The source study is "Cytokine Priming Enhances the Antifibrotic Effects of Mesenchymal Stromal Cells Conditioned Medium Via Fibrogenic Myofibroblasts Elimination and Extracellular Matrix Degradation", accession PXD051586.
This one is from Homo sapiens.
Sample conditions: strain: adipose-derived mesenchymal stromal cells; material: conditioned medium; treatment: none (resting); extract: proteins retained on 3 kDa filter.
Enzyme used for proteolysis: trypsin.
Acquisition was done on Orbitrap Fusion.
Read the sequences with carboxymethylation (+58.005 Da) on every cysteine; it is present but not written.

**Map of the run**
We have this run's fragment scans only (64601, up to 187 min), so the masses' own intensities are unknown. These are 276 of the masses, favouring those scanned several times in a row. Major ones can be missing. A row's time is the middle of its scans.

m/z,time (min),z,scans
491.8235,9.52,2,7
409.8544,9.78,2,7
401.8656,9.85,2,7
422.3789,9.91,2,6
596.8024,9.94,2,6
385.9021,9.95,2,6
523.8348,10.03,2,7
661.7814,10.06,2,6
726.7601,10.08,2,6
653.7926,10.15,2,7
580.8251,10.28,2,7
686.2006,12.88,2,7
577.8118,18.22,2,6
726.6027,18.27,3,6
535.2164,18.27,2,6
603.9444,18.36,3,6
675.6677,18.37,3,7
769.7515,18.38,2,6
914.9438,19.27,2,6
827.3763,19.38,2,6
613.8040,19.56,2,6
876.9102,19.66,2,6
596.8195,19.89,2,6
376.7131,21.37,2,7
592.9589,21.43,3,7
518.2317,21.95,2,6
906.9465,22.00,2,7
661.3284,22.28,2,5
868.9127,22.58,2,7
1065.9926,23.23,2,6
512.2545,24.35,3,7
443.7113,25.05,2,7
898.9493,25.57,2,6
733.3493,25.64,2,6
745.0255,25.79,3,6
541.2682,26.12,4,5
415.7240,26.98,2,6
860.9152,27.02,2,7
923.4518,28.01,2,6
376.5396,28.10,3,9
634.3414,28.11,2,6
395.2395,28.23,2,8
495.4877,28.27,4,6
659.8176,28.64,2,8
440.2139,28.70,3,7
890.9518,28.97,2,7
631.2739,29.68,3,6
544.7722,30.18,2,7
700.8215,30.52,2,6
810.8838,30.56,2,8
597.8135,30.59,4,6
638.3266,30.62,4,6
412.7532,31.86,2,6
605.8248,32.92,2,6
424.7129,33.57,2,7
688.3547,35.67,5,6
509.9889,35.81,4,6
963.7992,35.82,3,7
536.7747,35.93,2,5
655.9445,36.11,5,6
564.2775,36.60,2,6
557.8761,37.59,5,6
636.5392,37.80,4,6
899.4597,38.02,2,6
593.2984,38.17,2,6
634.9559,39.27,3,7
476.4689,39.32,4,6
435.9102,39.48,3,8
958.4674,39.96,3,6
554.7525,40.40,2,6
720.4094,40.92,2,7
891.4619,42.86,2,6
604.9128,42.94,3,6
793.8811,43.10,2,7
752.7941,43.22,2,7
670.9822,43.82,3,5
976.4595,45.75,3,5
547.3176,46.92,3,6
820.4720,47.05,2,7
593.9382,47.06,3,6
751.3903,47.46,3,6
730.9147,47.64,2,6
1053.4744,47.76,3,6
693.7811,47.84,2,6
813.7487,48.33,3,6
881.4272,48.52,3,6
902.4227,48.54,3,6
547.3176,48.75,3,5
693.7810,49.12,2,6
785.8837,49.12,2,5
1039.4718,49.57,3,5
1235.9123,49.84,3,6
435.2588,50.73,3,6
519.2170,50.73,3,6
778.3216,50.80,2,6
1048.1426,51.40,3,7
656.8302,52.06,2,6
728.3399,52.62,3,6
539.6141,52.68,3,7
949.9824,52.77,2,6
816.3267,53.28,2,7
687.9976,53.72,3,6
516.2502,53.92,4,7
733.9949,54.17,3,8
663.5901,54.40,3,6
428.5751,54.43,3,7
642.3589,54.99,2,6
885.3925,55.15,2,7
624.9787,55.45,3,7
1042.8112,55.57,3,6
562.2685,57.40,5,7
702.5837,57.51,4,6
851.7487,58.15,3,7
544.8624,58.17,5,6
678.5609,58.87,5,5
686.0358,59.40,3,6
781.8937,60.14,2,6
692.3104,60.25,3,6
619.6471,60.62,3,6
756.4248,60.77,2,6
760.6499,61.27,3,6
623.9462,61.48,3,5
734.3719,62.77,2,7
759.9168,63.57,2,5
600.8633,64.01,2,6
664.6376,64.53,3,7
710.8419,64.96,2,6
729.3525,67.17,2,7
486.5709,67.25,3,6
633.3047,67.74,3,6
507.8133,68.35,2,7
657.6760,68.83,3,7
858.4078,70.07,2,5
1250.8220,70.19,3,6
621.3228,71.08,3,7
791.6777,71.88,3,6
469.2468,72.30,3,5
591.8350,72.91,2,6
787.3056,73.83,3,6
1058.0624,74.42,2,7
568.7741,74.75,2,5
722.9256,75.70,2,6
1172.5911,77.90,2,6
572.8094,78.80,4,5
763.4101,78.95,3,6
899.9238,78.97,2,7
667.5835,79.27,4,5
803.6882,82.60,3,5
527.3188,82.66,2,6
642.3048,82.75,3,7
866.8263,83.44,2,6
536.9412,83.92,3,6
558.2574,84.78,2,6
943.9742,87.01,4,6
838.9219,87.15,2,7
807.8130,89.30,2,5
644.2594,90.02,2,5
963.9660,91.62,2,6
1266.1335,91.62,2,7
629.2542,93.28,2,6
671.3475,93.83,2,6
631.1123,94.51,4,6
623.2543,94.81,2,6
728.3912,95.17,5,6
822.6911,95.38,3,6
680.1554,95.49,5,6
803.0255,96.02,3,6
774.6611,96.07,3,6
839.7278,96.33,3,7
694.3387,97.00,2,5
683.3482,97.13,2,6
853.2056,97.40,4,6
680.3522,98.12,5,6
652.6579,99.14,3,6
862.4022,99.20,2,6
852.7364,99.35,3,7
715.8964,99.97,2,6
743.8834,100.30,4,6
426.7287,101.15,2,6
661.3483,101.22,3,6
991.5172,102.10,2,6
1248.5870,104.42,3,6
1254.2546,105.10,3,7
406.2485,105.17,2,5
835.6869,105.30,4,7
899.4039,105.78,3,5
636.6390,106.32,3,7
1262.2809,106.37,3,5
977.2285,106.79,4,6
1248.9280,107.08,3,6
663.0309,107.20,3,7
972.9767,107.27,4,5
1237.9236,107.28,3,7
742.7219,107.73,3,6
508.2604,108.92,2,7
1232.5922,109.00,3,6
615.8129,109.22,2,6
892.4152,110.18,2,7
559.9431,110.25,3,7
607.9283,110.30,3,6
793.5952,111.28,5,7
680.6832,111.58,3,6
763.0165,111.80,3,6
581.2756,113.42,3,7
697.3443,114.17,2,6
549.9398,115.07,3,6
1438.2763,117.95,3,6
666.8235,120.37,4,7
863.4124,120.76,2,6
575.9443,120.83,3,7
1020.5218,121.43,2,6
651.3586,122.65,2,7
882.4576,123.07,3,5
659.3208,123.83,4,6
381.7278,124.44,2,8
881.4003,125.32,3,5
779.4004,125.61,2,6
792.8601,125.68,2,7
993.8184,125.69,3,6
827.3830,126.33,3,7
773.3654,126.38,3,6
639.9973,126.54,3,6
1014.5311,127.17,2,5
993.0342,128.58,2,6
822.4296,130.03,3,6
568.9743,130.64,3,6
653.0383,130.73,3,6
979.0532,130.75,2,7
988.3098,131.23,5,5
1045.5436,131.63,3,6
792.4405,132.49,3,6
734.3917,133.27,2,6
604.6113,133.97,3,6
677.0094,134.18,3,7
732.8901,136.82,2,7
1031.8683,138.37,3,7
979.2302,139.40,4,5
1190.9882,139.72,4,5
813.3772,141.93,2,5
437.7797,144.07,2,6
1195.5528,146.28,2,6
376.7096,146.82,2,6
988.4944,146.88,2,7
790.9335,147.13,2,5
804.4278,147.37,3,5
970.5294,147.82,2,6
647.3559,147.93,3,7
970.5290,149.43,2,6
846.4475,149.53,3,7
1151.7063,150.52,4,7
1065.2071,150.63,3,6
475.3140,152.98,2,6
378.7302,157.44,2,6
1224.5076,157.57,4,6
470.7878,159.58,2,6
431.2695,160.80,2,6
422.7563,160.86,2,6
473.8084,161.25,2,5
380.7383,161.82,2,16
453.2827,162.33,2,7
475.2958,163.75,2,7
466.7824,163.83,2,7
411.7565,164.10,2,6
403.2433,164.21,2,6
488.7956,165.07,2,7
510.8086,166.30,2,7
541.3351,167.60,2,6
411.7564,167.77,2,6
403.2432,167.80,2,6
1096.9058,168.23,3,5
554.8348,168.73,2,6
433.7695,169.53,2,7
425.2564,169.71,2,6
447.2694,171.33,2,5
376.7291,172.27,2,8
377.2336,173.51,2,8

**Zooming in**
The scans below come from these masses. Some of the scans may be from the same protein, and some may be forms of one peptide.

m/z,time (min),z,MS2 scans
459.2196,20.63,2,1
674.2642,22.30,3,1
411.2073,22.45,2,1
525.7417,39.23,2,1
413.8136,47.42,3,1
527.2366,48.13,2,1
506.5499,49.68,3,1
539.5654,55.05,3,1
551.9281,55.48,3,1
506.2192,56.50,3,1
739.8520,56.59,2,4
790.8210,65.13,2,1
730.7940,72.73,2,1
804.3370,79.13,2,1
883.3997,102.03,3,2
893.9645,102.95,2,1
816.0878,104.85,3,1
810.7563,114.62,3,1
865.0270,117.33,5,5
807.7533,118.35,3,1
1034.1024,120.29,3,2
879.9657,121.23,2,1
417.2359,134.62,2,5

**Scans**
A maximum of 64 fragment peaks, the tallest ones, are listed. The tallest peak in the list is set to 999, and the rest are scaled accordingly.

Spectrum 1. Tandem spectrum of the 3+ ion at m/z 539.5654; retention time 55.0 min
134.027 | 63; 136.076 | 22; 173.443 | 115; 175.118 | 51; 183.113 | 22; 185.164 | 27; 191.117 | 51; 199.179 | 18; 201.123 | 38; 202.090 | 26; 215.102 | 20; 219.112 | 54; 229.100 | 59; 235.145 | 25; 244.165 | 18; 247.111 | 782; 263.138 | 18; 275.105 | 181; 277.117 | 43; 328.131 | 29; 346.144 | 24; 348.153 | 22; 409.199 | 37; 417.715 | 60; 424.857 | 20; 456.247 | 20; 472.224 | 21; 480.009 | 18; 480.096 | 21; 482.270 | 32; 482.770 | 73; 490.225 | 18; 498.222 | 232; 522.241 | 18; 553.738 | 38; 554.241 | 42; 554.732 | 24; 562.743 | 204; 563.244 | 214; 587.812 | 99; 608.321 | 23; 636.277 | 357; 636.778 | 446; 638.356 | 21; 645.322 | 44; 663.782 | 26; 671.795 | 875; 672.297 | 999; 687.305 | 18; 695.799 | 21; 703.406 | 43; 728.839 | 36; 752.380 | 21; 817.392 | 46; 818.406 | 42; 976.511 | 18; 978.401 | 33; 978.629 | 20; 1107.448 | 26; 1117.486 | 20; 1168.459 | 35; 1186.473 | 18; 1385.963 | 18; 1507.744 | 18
Assigned peaks: y1 +R = 175.118, y4 +NYR = 608.321, y6++ +PE = 417.715, y7++ +C = 498.222, y8++ +E = 562.743, y9++ +F = 636.277, y10++ +A = 671.795, b2 +CL = 275.105, b3 +A = 346.144, y6-NH3 = 817.392, y6-NH3++ = 409.199, y7-NH3 = 978.401, y8-NH3 = 1107.448, y8-H2O++ = 553.738, b3-H2O = 328.131, a1 = 134.027, a2 = 247.111, internal AF-CO = 191.117, internal AF = 219.112, internal FE = 277.117, internal AFE = 348.153, immonium Y = 136.076, y8-H2O++ iso1 = 554.241, y8++ iso1 = 563.244, y9++ iso1 = 636.778, y10++ iso1 = 672.297
Call: CLAFECPENYRR (confidence 0.99)

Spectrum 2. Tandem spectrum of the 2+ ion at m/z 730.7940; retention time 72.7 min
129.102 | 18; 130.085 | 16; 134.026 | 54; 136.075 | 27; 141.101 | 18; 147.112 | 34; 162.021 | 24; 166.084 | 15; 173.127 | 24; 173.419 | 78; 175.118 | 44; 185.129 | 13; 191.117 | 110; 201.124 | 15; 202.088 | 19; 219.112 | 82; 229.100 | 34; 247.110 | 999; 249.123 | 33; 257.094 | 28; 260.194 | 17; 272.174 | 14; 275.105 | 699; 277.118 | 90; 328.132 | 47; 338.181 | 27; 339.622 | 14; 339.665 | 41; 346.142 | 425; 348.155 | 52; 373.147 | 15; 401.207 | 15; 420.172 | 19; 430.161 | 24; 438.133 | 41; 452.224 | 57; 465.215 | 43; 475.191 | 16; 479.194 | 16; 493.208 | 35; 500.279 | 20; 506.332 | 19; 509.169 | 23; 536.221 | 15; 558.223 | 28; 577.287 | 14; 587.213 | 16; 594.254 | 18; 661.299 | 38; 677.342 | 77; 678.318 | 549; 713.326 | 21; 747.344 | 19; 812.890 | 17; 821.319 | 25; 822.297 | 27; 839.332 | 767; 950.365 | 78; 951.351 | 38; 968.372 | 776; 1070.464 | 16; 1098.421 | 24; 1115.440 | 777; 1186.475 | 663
Relative to scan 1, this peptide measures about 156.10 Da lighter. Shared peaks include that scan's b2, b3 and y1. Shifted by that mass, divided by the ion's charge: that scan's y4 to 452.224 (y3 here), y6++ to 339.665 (y5++ here), y7++ to 420.172 (y6++ here), y9++ to 558.223 (y8++ here).
Assigned peaks: y1 +R = 175.118, y2 +Y = 338.181, y3 +N = 452.224, y5 +PE = 678.318, y5++ = 339.665, y6 +C = 839.332, y6++ = 420.172, y7 +E = 968.372, y8 +F = 1115.440, y8++ = 558.223, y9 +A = 1186.475, b2 +CL = 275.105, b3 +A = 346.142, b4 +F = 493.208, y5-NH3 = 661.299, y6-H2O = 821.319, y6-NH3 = 822.297, y7-H2O = 950.365, y7-NH3 = 951.351, y8-NH3 = 1098.421, b2-H2O = 257.094, b3-H2O = 328.132, a1 = 134.026, a2 = 247.110, a4 = 465.215, internal LA = 185.129, internal AF-CO = 191.117, internal AF = 219.112, internal FE-CO = 249.123, internal FE = 277.118, internal AFE = 348.155, internal FEC = 438.133, internal AFEC = 509.169, immonium Y = 136.075
Call: CLAFECPENYR (confidence 0.99)

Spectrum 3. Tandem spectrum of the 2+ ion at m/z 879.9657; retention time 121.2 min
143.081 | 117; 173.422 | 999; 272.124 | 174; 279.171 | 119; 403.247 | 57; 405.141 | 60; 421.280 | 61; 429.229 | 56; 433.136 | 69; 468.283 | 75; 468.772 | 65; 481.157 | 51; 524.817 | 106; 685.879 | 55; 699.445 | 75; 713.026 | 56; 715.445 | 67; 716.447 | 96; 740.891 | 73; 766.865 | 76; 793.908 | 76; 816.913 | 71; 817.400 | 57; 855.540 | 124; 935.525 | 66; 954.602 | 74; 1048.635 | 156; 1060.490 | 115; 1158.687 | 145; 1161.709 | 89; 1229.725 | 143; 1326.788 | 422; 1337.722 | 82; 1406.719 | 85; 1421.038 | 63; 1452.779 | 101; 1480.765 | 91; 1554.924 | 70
Assigned peaks: y2 +IF = 279.171, y6 = 699.445, y7 +R = 855.540, y8 +V = 954.602, y10 +GF = 1158.687, y11 +A = 1229.725, y12 +P = 1326.788, b2 +AA = 143.081, b3 +E = 272.124, b4 +C = 433.136, b10 = 1060.490, b14 = 1480.765, b14++ = 740.891, a4 = 405.141, internal FVR = 403.247, internal PPLI = 421.280
Call: AAECPAGFVRPPLIIF (confidence 0.99)

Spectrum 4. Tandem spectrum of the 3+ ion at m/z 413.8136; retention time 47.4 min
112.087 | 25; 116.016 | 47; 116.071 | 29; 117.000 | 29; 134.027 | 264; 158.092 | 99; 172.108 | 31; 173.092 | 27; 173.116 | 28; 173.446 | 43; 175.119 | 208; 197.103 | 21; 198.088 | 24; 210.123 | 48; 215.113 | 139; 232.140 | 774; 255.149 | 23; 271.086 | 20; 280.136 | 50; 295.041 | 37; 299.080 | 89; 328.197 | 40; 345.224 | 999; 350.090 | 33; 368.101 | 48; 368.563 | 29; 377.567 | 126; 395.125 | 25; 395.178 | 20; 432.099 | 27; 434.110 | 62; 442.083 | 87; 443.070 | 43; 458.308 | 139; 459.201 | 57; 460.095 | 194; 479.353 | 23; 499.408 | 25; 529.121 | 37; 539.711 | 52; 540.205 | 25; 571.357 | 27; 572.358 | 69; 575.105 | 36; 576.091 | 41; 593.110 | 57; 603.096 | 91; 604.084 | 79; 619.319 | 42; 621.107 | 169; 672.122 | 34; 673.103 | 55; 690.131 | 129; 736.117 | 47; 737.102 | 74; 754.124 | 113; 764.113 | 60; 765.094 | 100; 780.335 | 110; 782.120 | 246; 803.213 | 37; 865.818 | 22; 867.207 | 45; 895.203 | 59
Assigned peaks: y1 +R = 175.119, y2 +G = 232.140, y3 +L = 345.224, y3++ = 173.116, y4 +L = 458.308, y5 +C = 619.319, y6 +C = 780.335, y7++ +H = 459.201, y8++ +C = 539.711, b3 +CCH = 460.095, b4 +C = 621.107, b5 +C = 782.120, b6 +L = 895.203, y1-NH3 = 158.092, y2-NH3 = 215.113, y3-NH3 = 328.197, b3-H2O = 442.083, b4-H2O = 603.096, b5-H2O = 764.113, a1 = 134.027, a2 = 295.041, a3 = 432.099, a4 = 593.110, a5 = 754.124, a6 = 867.207, internal CH-CO = 271.086, internal CH = 299.080, immonium R-NH3 = 112.087
Call: CCHCCLLGR (confidence 0.99)

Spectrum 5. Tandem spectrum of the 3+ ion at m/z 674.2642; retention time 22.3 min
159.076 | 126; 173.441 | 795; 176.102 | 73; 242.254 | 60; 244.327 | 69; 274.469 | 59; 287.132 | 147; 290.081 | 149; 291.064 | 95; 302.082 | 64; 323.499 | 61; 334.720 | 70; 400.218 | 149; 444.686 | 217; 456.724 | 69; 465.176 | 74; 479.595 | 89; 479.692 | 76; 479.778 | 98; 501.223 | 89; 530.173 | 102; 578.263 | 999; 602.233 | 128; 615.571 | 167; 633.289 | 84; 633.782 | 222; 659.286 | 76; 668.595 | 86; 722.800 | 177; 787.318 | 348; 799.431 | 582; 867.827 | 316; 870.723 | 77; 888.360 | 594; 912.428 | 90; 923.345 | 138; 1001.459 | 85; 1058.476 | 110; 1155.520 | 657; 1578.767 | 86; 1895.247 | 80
Assigned peaks: y3 +CER = 465.176, y4 +H = 602.233, y6 +GQ = 787.318, y7 +T = 888.360, y7++ = 444.686, y8 +I = 1001.459, y8++ = 501.223, y9 +G = 1058.476, y10 +P = 1155.520, y10++ = 578.263, y12++ +CQ = 722.800, y14++ +CE = 867.827, b2 +TG = 159.076, b3 +Q = 287.132, y11-H2O++ = 633.289, y11-NH3++ = 633.782, y15-NH3++ = 923.345, precursor-NH3+++ = 668.595, internal QC = 290.081, internal CE = 291.064, internal ITGQ = 400.218
Call: TGQCECQPGITGQHCER (confidence 0.99)

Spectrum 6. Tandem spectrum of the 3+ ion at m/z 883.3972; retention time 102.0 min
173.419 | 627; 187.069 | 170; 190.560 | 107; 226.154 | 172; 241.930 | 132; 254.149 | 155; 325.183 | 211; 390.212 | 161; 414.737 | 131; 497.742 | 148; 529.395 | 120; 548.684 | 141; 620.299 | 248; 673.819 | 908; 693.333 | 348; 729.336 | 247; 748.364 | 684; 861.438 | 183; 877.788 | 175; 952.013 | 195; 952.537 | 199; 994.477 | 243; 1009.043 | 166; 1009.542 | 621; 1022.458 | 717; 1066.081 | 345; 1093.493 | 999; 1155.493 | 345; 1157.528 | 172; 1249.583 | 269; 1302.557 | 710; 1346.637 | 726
Assigned peaks: none made
Call: unidentified

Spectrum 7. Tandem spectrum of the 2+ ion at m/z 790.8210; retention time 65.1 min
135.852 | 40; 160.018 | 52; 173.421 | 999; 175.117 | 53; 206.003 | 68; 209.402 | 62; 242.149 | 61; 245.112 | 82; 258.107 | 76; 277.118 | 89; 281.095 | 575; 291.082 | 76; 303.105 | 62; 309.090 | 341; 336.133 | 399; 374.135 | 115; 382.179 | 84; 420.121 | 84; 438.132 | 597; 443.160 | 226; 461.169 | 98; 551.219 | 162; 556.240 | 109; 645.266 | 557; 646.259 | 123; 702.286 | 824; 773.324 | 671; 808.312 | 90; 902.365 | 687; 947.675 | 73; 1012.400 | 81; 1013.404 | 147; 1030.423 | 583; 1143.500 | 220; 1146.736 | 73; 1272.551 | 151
Assigned peaks: y1 +R = 175.117, y2 +C = 336.133, y5 +PPD = 645.266, y6 +G = 702.286, y7 +A = 773.324, y8 +E = 902.365, y9 +Q = 1030.423, y10 +L = 1143.500, y11 +E = 1272.551, b2 +CF = 309.090, b3 +E = 438.132, b4 +L = 551.219, b6 +QE = 808.312, y9-NH3 = 1013.404, b2-H2O = 291.082, b3-H2O = 420.121, a2 = 281.095, internal LQ = 242.149, internal QE = 258.107, internal FE = 277.118
Call: CFELQEAGPPDCR (confidence 0.99)

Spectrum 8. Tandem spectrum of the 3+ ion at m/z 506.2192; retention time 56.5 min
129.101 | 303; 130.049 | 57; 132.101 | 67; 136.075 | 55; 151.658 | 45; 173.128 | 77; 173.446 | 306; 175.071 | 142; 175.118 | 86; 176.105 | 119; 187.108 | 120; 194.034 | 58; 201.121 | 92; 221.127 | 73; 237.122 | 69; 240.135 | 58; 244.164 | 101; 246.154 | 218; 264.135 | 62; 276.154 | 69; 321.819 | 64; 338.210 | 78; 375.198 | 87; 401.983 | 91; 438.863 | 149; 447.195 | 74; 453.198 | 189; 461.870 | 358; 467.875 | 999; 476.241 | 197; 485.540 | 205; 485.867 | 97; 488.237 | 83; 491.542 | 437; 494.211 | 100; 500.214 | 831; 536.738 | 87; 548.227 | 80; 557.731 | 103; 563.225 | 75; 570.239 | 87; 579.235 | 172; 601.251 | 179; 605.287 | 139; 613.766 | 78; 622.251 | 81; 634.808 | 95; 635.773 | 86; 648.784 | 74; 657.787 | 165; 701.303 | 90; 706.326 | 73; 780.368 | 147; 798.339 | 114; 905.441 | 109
Assigned peaks: y1 +R = 175.118, y2 +A = 246.154, y3 +E = 375.198, y4 +T = 476.241, y5 +E = 605.287, y6 +T = 706.326, y10++ = 601.251, y11++ +L = 657.787, y11+++ = 438.863, y12++ +S = 701.303, y12+++ = 467.875, y11-H2O++ = 648.784, a2 = 175.071, precursor-H2O+++ = 500.214
Call: DSLENTLTETEAR and a calcium ion in place of two protons (+37.947 Da), position not fixed by the fragments (confidence 0.90)

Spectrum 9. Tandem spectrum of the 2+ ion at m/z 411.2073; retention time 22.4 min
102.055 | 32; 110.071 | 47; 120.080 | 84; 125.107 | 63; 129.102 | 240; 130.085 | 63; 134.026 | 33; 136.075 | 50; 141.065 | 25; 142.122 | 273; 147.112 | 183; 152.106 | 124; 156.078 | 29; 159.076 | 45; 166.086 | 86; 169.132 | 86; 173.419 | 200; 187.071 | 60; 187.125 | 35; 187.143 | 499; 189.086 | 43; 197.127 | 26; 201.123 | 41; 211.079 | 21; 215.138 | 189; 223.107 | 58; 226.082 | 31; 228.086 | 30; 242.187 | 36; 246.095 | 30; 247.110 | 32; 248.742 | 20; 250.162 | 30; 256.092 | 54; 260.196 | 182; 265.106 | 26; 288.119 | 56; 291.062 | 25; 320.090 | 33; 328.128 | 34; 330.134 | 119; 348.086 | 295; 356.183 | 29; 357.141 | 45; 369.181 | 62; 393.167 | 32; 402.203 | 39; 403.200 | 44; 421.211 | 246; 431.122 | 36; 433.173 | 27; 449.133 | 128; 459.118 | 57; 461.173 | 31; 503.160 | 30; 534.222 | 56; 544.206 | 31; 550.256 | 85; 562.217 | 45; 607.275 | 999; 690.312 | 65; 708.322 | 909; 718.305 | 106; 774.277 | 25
Assigned peaks: y1 +K = 147.112, y2 +L = 260.196, y3 +C = 421.211, y4 +E = 550.256, y5 +G = 607.275, y6 +T = 708.322, b2 +LT = 215.138, b5 +GEC = 562.217, y1-H2O = 129.102, y1-NH3 = 130.085, y2-H2O = 242.187, y3-H2O = 403.200, y6-H2O = 690.312, b2-H2O = 197.127, b5-H2O = 544.206, a2 = 187.143, a5 = 534.222, precursor-H2O++ = 402.203, internal TG-H2O = 141.065, internal TG = 159.076, internal GE = 187.071, internal TGE = 288.119, internal EC = 291.062, internal GEC = 348.086, internal TGEC = 449.133, immonium E = 102.055
Call: LTGECLK (confidence 0.99)

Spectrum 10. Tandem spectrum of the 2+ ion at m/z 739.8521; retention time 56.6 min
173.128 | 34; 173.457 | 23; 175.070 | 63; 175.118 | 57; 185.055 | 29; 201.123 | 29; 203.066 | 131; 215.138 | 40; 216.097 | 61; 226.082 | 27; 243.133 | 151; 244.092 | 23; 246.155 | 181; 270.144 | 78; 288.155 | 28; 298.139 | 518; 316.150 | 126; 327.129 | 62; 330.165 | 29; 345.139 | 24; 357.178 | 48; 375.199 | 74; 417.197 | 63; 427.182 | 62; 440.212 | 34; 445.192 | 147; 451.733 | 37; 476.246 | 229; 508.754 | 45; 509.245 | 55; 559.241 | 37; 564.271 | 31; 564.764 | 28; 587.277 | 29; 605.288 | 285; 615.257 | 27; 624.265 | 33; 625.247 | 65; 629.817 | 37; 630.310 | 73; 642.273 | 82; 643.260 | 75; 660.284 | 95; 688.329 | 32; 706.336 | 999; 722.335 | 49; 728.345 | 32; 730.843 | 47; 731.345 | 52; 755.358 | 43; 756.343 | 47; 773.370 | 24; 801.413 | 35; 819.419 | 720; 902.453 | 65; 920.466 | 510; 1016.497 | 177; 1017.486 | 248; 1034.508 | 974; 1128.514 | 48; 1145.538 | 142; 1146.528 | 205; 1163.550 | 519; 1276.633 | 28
Compared with scan 8, the neutral mass is about 37.95 Da lighter. Shared peaks include scan 8's y1, y2, y3, y4, y5 and y6.
Assigned peaks: y1 +R = 175.118, y2 +A = 246.155, y3 +E = 375.199, y4 +T = 476.246, y5 +E = 605.288, y6 +T = 706.336, y7 +L = 819.419, y8 +T = 920.466, y9 +N = 1034.508, y10 +E = 1163.550, y11 +L = 1276.633, b2 +DS = 203.066, b3 +L = 316.150, b4 +E = 445.192, b5 +N = 559.241, b6 +T = 660.284, b7 +L = 773.370, y5-H2O = 587.277, y6-H2O = 688.329, y7-H2O = 801.413, y8-H2O = 902.453, y8-H2O++ = 451.733, y9-H2O = 1016.497, y9-NH3 = 1017.486, y9-H2O++ = 508.754, y9-NH3++ = 509.245, y10-H2O = 1145.538, y10-NH3 = 1146.528, y11-H2O++ = 629.817, y11-NH3++ = 630.310, b2-H2O = 185.055, b3-H2O = 298.139, b4-H2O = 427.182, b6-H2O = 642.273, b6-NH3 = 643.260, b7-H2O = 755.358, b7-NH3 = 756.343, a2 = 175.070, a3 = 288.155, a4 = 417.197, precursor-H2O++ = 730.843, precursor-NH3++ = 731.345, internal SL-CO = 173.128, internal SL = 201.123, internal TL = 215.138, internal NT = 216.097, internal EN-H2O = 226.082, internal LE = 243.133, internal EN = 244.092, internal ENT-H2O = 327.129, internal SLE = 330.165, internal ENT = 345.139, internal LEN = 357.178
Call: DSLENTLTETEAR (confidence 0.99)

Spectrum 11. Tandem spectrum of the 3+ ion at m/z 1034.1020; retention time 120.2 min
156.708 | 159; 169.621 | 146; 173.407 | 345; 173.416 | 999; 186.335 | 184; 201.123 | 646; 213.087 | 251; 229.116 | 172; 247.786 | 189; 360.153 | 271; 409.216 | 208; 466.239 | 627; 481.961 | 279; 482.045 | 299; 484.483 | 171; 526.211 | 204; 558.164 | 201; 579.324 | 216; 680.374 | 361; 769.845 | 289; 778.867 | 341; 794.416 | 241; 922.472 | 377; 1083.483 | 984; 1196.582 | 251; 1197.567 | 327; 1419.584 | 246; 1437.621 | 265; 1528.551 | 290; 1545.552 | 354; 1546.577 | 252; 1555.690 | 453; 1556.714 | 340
Assigned peaks: y3 +SFR = 409.216, y4 +G = 466.239, y5 +L = 579.324, y6 +T = 680.374, y7 +N = 794.416, y8 +Q = 922.472, y9 +C = 1083.483, y10 +I = 1196.582, y13 +PDF = 1555.690, b2 +DI = 229.116, y13-NH3++ = 769.845, b13-NH3 = 1528.551, a2 = 201.123, internal PD = 213.087, internal PDF = 360.153
Call: DIDECESGIHNCLPDFICQNTLGSFR (confidence 0.90)

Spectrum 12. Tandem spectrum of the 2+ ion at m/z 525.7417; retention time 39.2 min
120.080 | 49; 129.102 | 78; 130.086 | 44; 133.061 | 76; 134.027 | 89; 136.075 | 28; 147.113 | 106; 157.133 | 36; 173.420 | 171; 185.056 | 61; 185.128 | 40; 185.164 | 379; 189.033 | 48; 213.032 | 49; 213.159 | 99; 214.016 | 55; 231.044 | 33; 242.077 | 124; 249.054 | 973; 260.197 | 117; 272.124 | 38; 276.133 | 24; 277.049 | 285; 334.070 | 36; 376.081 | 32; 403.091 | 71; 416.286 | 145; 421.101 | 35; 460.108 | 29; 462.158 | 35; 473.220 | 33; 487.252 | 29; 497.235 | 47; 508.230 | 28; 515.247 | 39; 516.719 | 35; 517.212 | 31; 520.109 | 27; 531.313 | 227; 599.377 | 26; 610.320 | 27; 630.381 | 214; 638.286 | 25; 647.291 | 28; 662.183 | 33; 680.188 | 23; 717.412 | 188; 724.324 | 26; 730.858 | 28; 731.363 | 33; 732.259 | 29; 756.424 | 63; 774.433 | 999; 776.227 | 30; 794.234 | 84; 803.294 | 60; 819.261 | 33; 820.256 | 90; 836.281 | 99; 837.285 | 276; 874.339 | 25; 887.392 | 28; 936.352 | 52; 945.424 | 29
Assigned peaks: y1 +K = 147.113, y2 +I = 260.197, y4 +GV = 416.286, y5 +D = 531.313, y6 +V = 630.381, y7 +S = 717.412, y8 +G = 774.433, b2 +DC = 277.049, b3 +G = 334.070, b4 +S = 421.101, y1-H2O = 129.102, y1-NH3 = 130.086, y8-H2O = 756.424, b4-H2O = 403.091, a2 = 249.054, internal VI-CO = 185.164, internal VI = 213.159, internal VDG = 272.124
Call: DCGSVDGVIK (confidence 0.99)

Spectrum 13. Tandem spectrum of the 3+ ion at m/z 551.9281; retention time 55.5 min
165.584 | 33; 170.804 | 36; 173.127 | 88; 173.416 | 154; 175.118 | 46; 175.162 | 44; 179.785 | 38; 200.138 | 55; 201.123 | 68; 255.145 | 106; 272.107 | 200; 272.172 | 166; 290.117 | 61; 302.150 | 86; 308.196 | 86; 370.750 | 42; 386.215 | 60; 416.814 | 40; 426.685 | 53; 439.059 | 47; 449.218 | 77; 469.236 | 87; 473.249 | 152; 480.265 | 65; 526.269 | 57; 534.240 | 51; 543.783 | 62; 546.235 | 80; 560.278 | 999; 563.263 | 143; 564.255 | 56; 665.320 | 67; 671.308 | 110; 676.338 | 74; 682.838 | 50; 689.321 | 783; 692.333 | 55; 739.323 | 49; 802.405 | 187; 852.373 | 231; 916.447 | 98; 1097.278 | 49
Assigned peaks: y1 +R = 175.118, y2 +P = 272.172, y3 +N = 386.215, y4 +S = 473.249, y5 +S = 560.278, y6 +E = 689.321, y7 +L = 802.405, y8 +N = 916.447, y12++ = 682.838, b2 +CK = 290.117, b7 = 852.373, b7++ = 426.685, y2-NH3 = 255.145, y6-H2O = 671.308, b2-H2O = 272.107, internal PGF = 302.150, internal PGFF = 449.218, internal PGFFN = 563.263
Call: CKPGFFNLESSNPR (confidence 0.99)

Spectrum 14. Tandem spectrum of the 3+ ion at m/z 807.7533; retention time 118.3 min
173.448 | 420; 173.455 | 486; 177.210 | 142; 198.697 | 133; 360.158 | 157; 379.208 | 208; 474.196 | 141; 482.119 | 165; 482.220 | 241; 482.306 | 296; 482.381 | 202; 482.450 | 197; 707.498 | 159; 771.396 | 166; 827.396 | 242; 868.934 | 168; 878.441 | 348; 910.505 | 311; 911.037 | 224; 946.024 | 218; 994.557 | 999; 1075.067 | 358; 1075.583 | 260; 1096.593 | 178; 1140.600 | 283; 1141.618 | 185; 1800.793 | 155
Assigned peaks: y3 +GFR = 379.208, y7 = 827.396, y16++ = 910.505, y17++ +A = 946.024, y18++ +P = 994.557, y19++ +C = 1075.067
Call: AAECPAGFVRPPLIIFSVDGFR as its M+1 isotope (confidence 0.90)

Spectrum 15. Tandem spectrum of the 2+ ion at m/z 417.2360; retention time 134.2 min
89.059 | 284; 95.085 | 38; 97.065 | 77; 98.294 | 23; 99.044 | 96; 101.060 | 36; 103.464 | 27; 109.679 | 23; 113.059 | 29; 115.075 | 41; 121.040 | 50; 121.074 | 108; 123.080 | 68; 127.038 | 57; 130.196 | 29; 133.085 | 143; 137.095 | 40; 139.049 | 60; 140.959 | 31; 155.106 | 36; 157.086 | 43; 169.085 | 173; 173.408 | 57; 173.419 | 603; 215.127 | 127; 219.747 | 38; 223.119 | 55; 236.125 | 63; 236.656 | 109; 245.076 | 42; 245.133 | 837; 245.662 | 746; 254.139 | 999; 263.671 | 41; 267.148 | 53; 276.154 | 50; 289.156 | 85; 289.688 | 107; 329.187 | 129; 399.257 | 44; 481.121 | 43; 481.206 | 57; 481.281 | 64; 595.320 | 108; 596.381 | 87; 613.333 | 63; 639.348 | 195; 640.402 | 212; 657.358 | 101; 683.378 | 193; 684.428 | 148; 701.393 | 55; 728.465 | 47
Assigned peaks: none made
Call: no reliable match

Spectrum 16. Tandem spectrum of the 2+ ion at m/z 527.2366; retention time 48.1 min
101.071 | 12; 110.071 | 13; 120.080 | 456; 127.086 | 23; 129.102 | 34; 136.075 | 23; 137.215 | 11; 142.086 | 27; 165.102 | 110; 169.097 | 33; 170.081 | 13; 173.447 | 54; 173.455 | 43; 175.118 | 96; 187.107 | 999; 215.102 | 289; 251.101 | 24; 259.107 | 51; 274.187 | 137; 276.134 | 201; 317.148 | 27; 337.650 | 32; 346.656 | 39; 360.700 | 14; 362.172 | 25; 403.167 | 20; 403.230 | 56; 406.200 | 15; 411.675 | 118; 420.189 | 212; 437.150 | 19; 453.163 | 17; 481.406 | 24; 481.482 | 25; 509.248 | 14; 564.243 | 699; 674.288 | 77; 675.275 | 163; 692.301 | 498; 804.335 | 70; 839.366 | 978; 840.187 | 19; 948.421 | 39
Assigned peaks: y1 +R = 175.118, y2 +V = 274.187, y3 +E = 403.230, y4 +C = 564.243, y5 +Q = 692.301, y5++ = 346.656, y6 +F = 839.366, y6++ = 420.189, b2 +DV = 215.102, b3 +F = 362.172, y5-H2O = 674.288, y5-NH3 = 675.275, y5-H2O++ = 337.650, y6-NH3++ = 411.675, a2 = 187.107, internal FQ = 276.134, internal FQC = 437.150, immonium Q = 101.071, immonium F = 120.080
Call: DVFQCEVR (confidence 0.99)

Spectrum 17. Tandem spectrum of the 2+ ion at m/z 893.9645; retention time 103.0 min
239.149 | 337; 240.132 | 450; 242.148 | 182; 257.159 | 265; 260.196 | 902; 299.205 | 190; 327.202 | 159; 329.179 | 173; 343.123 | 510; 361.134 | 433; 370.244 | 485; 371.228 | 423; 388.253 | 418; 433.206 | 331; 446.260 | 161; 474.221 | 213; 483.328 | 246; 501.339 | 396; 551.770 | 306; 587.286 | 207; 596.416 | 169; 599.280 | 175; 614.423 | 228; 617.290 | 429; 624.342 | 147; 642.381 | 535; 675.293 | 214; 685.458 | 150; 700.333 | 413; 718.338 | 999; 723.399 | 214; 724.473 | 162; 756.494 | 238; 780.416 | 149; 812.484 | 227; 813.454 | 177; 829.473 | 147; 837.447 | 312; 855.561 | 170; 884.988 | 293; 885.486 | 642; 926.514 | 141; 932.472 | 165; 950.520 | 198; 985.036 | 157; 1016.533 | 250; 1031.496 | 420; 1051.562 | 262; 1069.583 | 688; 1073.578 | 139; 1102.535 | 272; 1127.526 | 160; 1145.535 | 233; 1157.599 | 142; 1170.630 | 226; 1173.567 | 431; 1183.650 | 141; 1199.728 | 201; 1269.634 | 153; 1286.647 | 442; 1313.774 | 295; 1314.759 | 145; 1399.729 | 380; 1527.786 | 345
Assigned peaks: none made
Call: unidentified

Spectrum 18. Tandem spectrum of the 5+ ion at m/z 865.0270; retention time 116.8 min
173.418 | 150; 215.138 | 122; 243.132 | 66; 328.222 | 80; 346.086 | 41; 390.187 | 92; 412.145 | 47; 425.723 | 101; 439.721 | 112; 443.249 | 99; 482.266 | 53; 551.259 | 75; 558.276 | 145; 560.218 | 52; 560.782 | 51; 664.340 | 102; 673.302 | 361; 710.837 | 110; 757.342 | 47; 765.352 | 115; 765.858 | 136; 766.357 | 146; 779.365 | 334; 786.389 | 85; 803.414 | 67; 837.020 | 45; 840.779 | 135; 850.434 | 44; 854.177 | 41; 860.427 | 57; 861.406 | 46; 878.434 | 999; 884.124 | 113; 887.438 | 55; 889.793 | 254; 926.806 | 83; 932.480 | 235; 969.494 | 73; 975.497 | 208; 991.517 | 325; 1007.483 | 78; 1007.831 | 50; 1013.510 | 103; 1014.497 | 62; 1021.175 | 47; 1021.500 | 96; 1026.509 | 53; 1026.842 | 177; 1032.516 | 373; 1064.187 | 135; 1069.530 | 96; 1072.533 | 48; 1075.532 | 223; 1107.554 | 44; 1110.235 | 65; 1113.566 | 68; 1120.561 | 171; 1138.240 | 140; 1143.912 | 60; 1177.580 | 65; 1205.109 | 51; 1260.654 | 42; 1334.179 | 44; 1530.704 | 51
Assigned peaks: none made
Call: unknown

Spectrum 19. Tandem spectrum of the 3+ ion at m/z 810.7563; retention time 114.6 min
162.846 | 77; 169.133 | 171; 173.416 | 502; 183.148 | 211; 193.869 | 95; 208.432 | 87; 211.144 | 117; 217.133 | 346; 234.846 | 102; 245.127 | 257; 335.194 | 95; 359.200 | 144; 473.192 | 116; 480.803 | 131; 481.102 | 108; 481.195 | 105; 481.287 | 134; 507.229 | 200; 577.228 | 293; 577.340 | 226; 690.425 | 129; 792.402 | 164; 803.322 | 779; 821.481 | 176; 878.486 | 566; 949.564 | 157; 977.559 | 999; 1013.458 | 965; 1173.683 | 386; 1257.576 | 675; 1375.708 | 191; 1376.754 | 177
Assigned peaks: y5 = 577.228, y7 +PE = 803.322, y9 +PI = 1013.458, y9++ = 507.229, y11 +PF = 1257.576, b6 = 577.340, b7 +L = 690.425, b8 +M = 821.481, b9 +G = 878.486, b10 +V = 977.559, b12 +PV = 1173.683, a10 = 949.564, internal PI-CO = 183.148, internal PI = 211.144, internal PF-CO = 217.133, internal PF = 245.127
Call: AVVHGILMGVPVPFPIPEPDGCK (confidence 0.90)

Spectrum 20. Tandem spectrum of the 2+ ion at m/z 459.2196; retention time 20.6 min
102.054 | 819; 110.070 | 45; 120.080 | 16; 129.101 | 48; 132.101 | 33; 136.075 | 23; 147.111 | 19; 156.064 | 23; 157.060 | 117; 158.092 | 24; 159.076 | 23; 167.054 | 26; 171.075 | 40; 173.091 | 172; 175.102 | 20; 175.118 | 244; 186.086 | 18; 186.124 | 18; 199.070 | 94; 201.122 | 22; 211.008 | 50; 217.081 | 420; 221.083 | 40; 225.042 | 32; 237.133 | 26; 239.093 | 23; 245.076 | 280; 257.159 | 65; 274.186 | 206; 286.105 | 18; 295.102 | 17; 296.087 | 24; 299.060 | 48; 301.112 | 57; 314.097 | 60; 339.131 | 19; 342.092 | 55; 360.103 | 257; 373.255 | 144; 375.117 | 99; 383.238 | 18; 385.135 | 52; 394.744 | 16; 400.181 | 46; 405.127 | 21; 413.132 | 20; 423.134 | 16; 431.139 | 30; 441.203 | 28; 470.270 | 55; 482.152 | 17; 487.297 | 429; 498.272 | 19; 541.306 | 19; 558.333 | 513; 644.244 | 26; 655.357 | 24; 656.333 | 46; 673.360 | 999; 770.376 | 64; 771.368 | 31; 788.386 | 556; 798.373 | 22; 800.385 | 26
Assigned peaks: none made
Call: unidentified

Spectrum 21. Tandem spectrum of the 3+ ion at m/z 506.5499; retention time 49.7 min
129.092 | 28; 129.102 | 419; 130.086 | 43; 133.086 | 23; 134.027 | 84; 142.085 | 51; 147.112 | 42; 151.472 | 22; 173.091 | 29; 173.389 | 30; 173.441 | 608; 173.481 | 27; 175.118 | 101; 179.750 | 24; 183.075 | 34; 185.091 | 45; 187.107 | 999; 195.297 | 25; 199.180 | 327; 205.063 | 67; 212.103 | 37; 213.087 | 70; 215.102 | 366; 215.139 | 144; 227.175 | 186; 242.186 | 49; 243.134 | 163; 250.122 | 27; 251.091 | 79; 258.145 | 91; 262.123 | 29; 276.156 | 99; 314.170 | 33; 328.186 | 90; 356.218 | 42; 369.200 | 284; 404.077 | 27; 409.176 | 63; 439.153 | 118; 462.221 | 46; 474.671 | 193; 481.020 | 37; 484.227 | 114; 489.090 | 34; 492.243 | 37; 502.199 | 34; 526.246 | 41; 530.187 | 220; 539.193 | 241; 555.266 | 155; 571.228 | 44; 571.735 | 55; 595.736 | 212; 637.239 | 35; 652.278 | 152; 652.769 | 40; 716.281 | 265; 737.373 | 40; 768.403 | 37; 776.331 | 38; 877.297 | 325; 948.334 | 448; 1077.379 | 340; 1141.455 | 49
Assigned peaks: y1 +R = 175.118, y3 +GH = 369.200, y4 +D = 484.227, y5 +A = 555.266, y6 +C = 716.281, y7 +C = 877.297, y7++ = 439.153, y8 +A = 948.334, y8++ = 474.671, y9 +E = 1077.379, y9++ = 539.193, y10++ +L = 595.736, y11++ +L = 652.278, b2 +DV = 215.102, b3 +L = 328.186, y9-H2O++ = 530.187, a2 = 187.107, internal LL-CO = 199.180, internal LE-CO = 215.139, internal LL = 227.175, internal LE = 243.134, internal LEA = 314.170, internal LLE = 356.218
Call: DVLLEACCADGHR (confidence 0.99)

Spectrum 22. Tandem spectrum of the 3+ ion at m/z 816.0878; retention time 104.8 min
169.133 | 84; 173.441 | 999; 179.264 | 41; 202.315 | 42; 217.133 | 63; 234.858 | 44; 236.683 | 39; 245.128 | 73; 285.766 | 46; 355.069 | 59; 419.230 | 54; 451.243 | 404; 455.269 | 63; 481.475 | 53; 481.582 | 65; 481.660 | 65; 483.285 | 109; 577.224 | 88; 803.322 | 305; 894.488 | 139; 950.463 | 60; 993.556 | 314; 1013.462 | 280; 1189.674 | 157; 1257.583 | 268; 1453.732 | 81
Compared with scan 19, the neutral mass is about 15.99 Da heavier. The peaks in common include scan 19's y5, y7, y9 and y11. Shifted by that mass: that scan's b9 to 894.488, b10 to 993.556, b12 to 1189.674.
Assigned peaks: y5 = 577.224, y7 +PE = 803.322, y9 +PI = 1013.462, y11 +PF = 1257.583, b8++ = 419.230, b9 +G = 894.488, b10 +V = 993.556, b12 +PV = 1189.674, internal PF-CO = 217.133, internal PF = 245.128, internal PFPI = 455.269
Call: AVVHGILM(ox)GVPVPFPIPEPDGCK (confidence 0.90)

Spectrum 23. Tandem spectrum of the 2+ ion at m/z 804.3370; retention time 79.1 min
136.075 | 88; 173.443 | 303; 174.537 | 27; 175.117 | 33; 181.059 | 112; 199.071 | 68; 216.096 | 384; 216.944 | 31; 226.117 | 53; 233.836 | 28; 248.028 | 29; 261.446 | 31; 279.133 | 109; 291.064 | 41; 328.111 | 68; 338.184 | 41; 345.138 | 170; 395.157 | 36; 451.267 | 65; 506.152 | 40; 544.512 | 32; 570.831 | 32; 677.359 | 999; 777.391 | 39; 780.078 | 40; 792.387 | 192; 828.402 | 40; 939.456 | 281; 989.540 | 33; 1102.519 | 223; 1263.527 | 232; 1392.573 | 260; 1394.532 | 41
Assigned peaks: y1 +R = 175.117, y2 +Y = 338.184, y3 +L = 451.267, y5 +PE = 677.359, y6 +D = 792.387, y7 +F = 939.456, y8 +Y = 1102.519, y9 +C = 1263.527, y10 +E = 1392.573, b2 +SQ = 216.096, b3 +E = 345.138, b4 +C = 506.152, b2-NH3 = 199.071, b3-NH3 = 328.111, internal EC = 291.064, immonium Y = 136.075
Call: SQECYFDPELYR (confidence 0.99)

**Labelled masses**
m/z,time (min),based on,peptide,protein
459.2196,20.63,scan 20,no label,-
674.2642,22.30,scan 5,TGQCECQPGITGQHCER,LAMC1
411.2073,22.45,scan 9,LTGECLK,LAMC1
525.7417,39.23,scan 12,DCGSVDGVIK,NPC2
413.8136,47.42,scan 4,CCHCCLLGR,FBLN1
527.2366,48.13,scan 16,DVFQCEVR,SERPINE2
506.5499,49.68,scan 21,DVLLEACCADGHR,FBLN1
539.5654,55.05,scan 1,CLAFECPENYRR,FBLN1
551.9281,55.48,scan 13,CKPGFFNLESSNPR,LAMC1
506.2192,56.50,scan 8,"DSLENTLTETEAR plus a calcium ion in place of two protons (+37.947 Da), site not determined",-
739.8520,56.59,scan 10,DSLENTLTETEAR,-
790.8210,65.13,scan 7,CFELQEAGPPDCR,ENPP2
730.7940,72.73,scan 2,CLAFECPENYR,FBLN1
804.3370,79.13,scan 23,SQECYFDPELYR,LAMC1
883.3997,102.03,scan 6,no label,-
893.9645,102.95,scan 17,no label,-
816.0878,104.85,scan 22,AVVHGILM(ox)GVPVPFPIPEPDGCK,NPC2
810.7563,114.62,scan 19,AVVHGILMGVPVPFPIPEPDGCK,NPC2
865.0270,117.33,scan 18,no label,-
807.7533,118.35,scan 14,AAECPAGFVRPPLIIFSVDGFR as its M+1 isotope,ENPP2
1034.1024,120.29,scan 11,DIDECESGIHNCLPDFICQNTLGSFR,FBLN1
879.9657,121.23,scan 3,AAECPAGFVRPPLIIF,ENPP2
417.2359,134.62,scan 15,no label,-

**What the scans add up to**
- Scans 1, 2, 4, 11 and 21: 5 peptides of Fibulin-1 (FBLN1, P23142). These scans cover residues 30-42, 109-117, 262-287 and 551-562 of its 703 residues.
- Scans 3, 7 and 14: 3 peptides of Autotaxin (ENPP2, Q13822). These scans cover residues 63-75 and 154-175 of its 863 residues.
- Scans 5, 9, 13 and 23: 4 peptides of Laminin subunit gamma-1 (LAMC1, P11047). These scans cover residues 348-359, 477-490, 845-851 and 951-967 of its 1609 residues.
- Scans 12, 19 and 22: 2 peptides of NPC intracellular cholesterol transporter 2 (NPC2, P61916). These scans cover residues 26-35 and 72-94 of its 151 residues.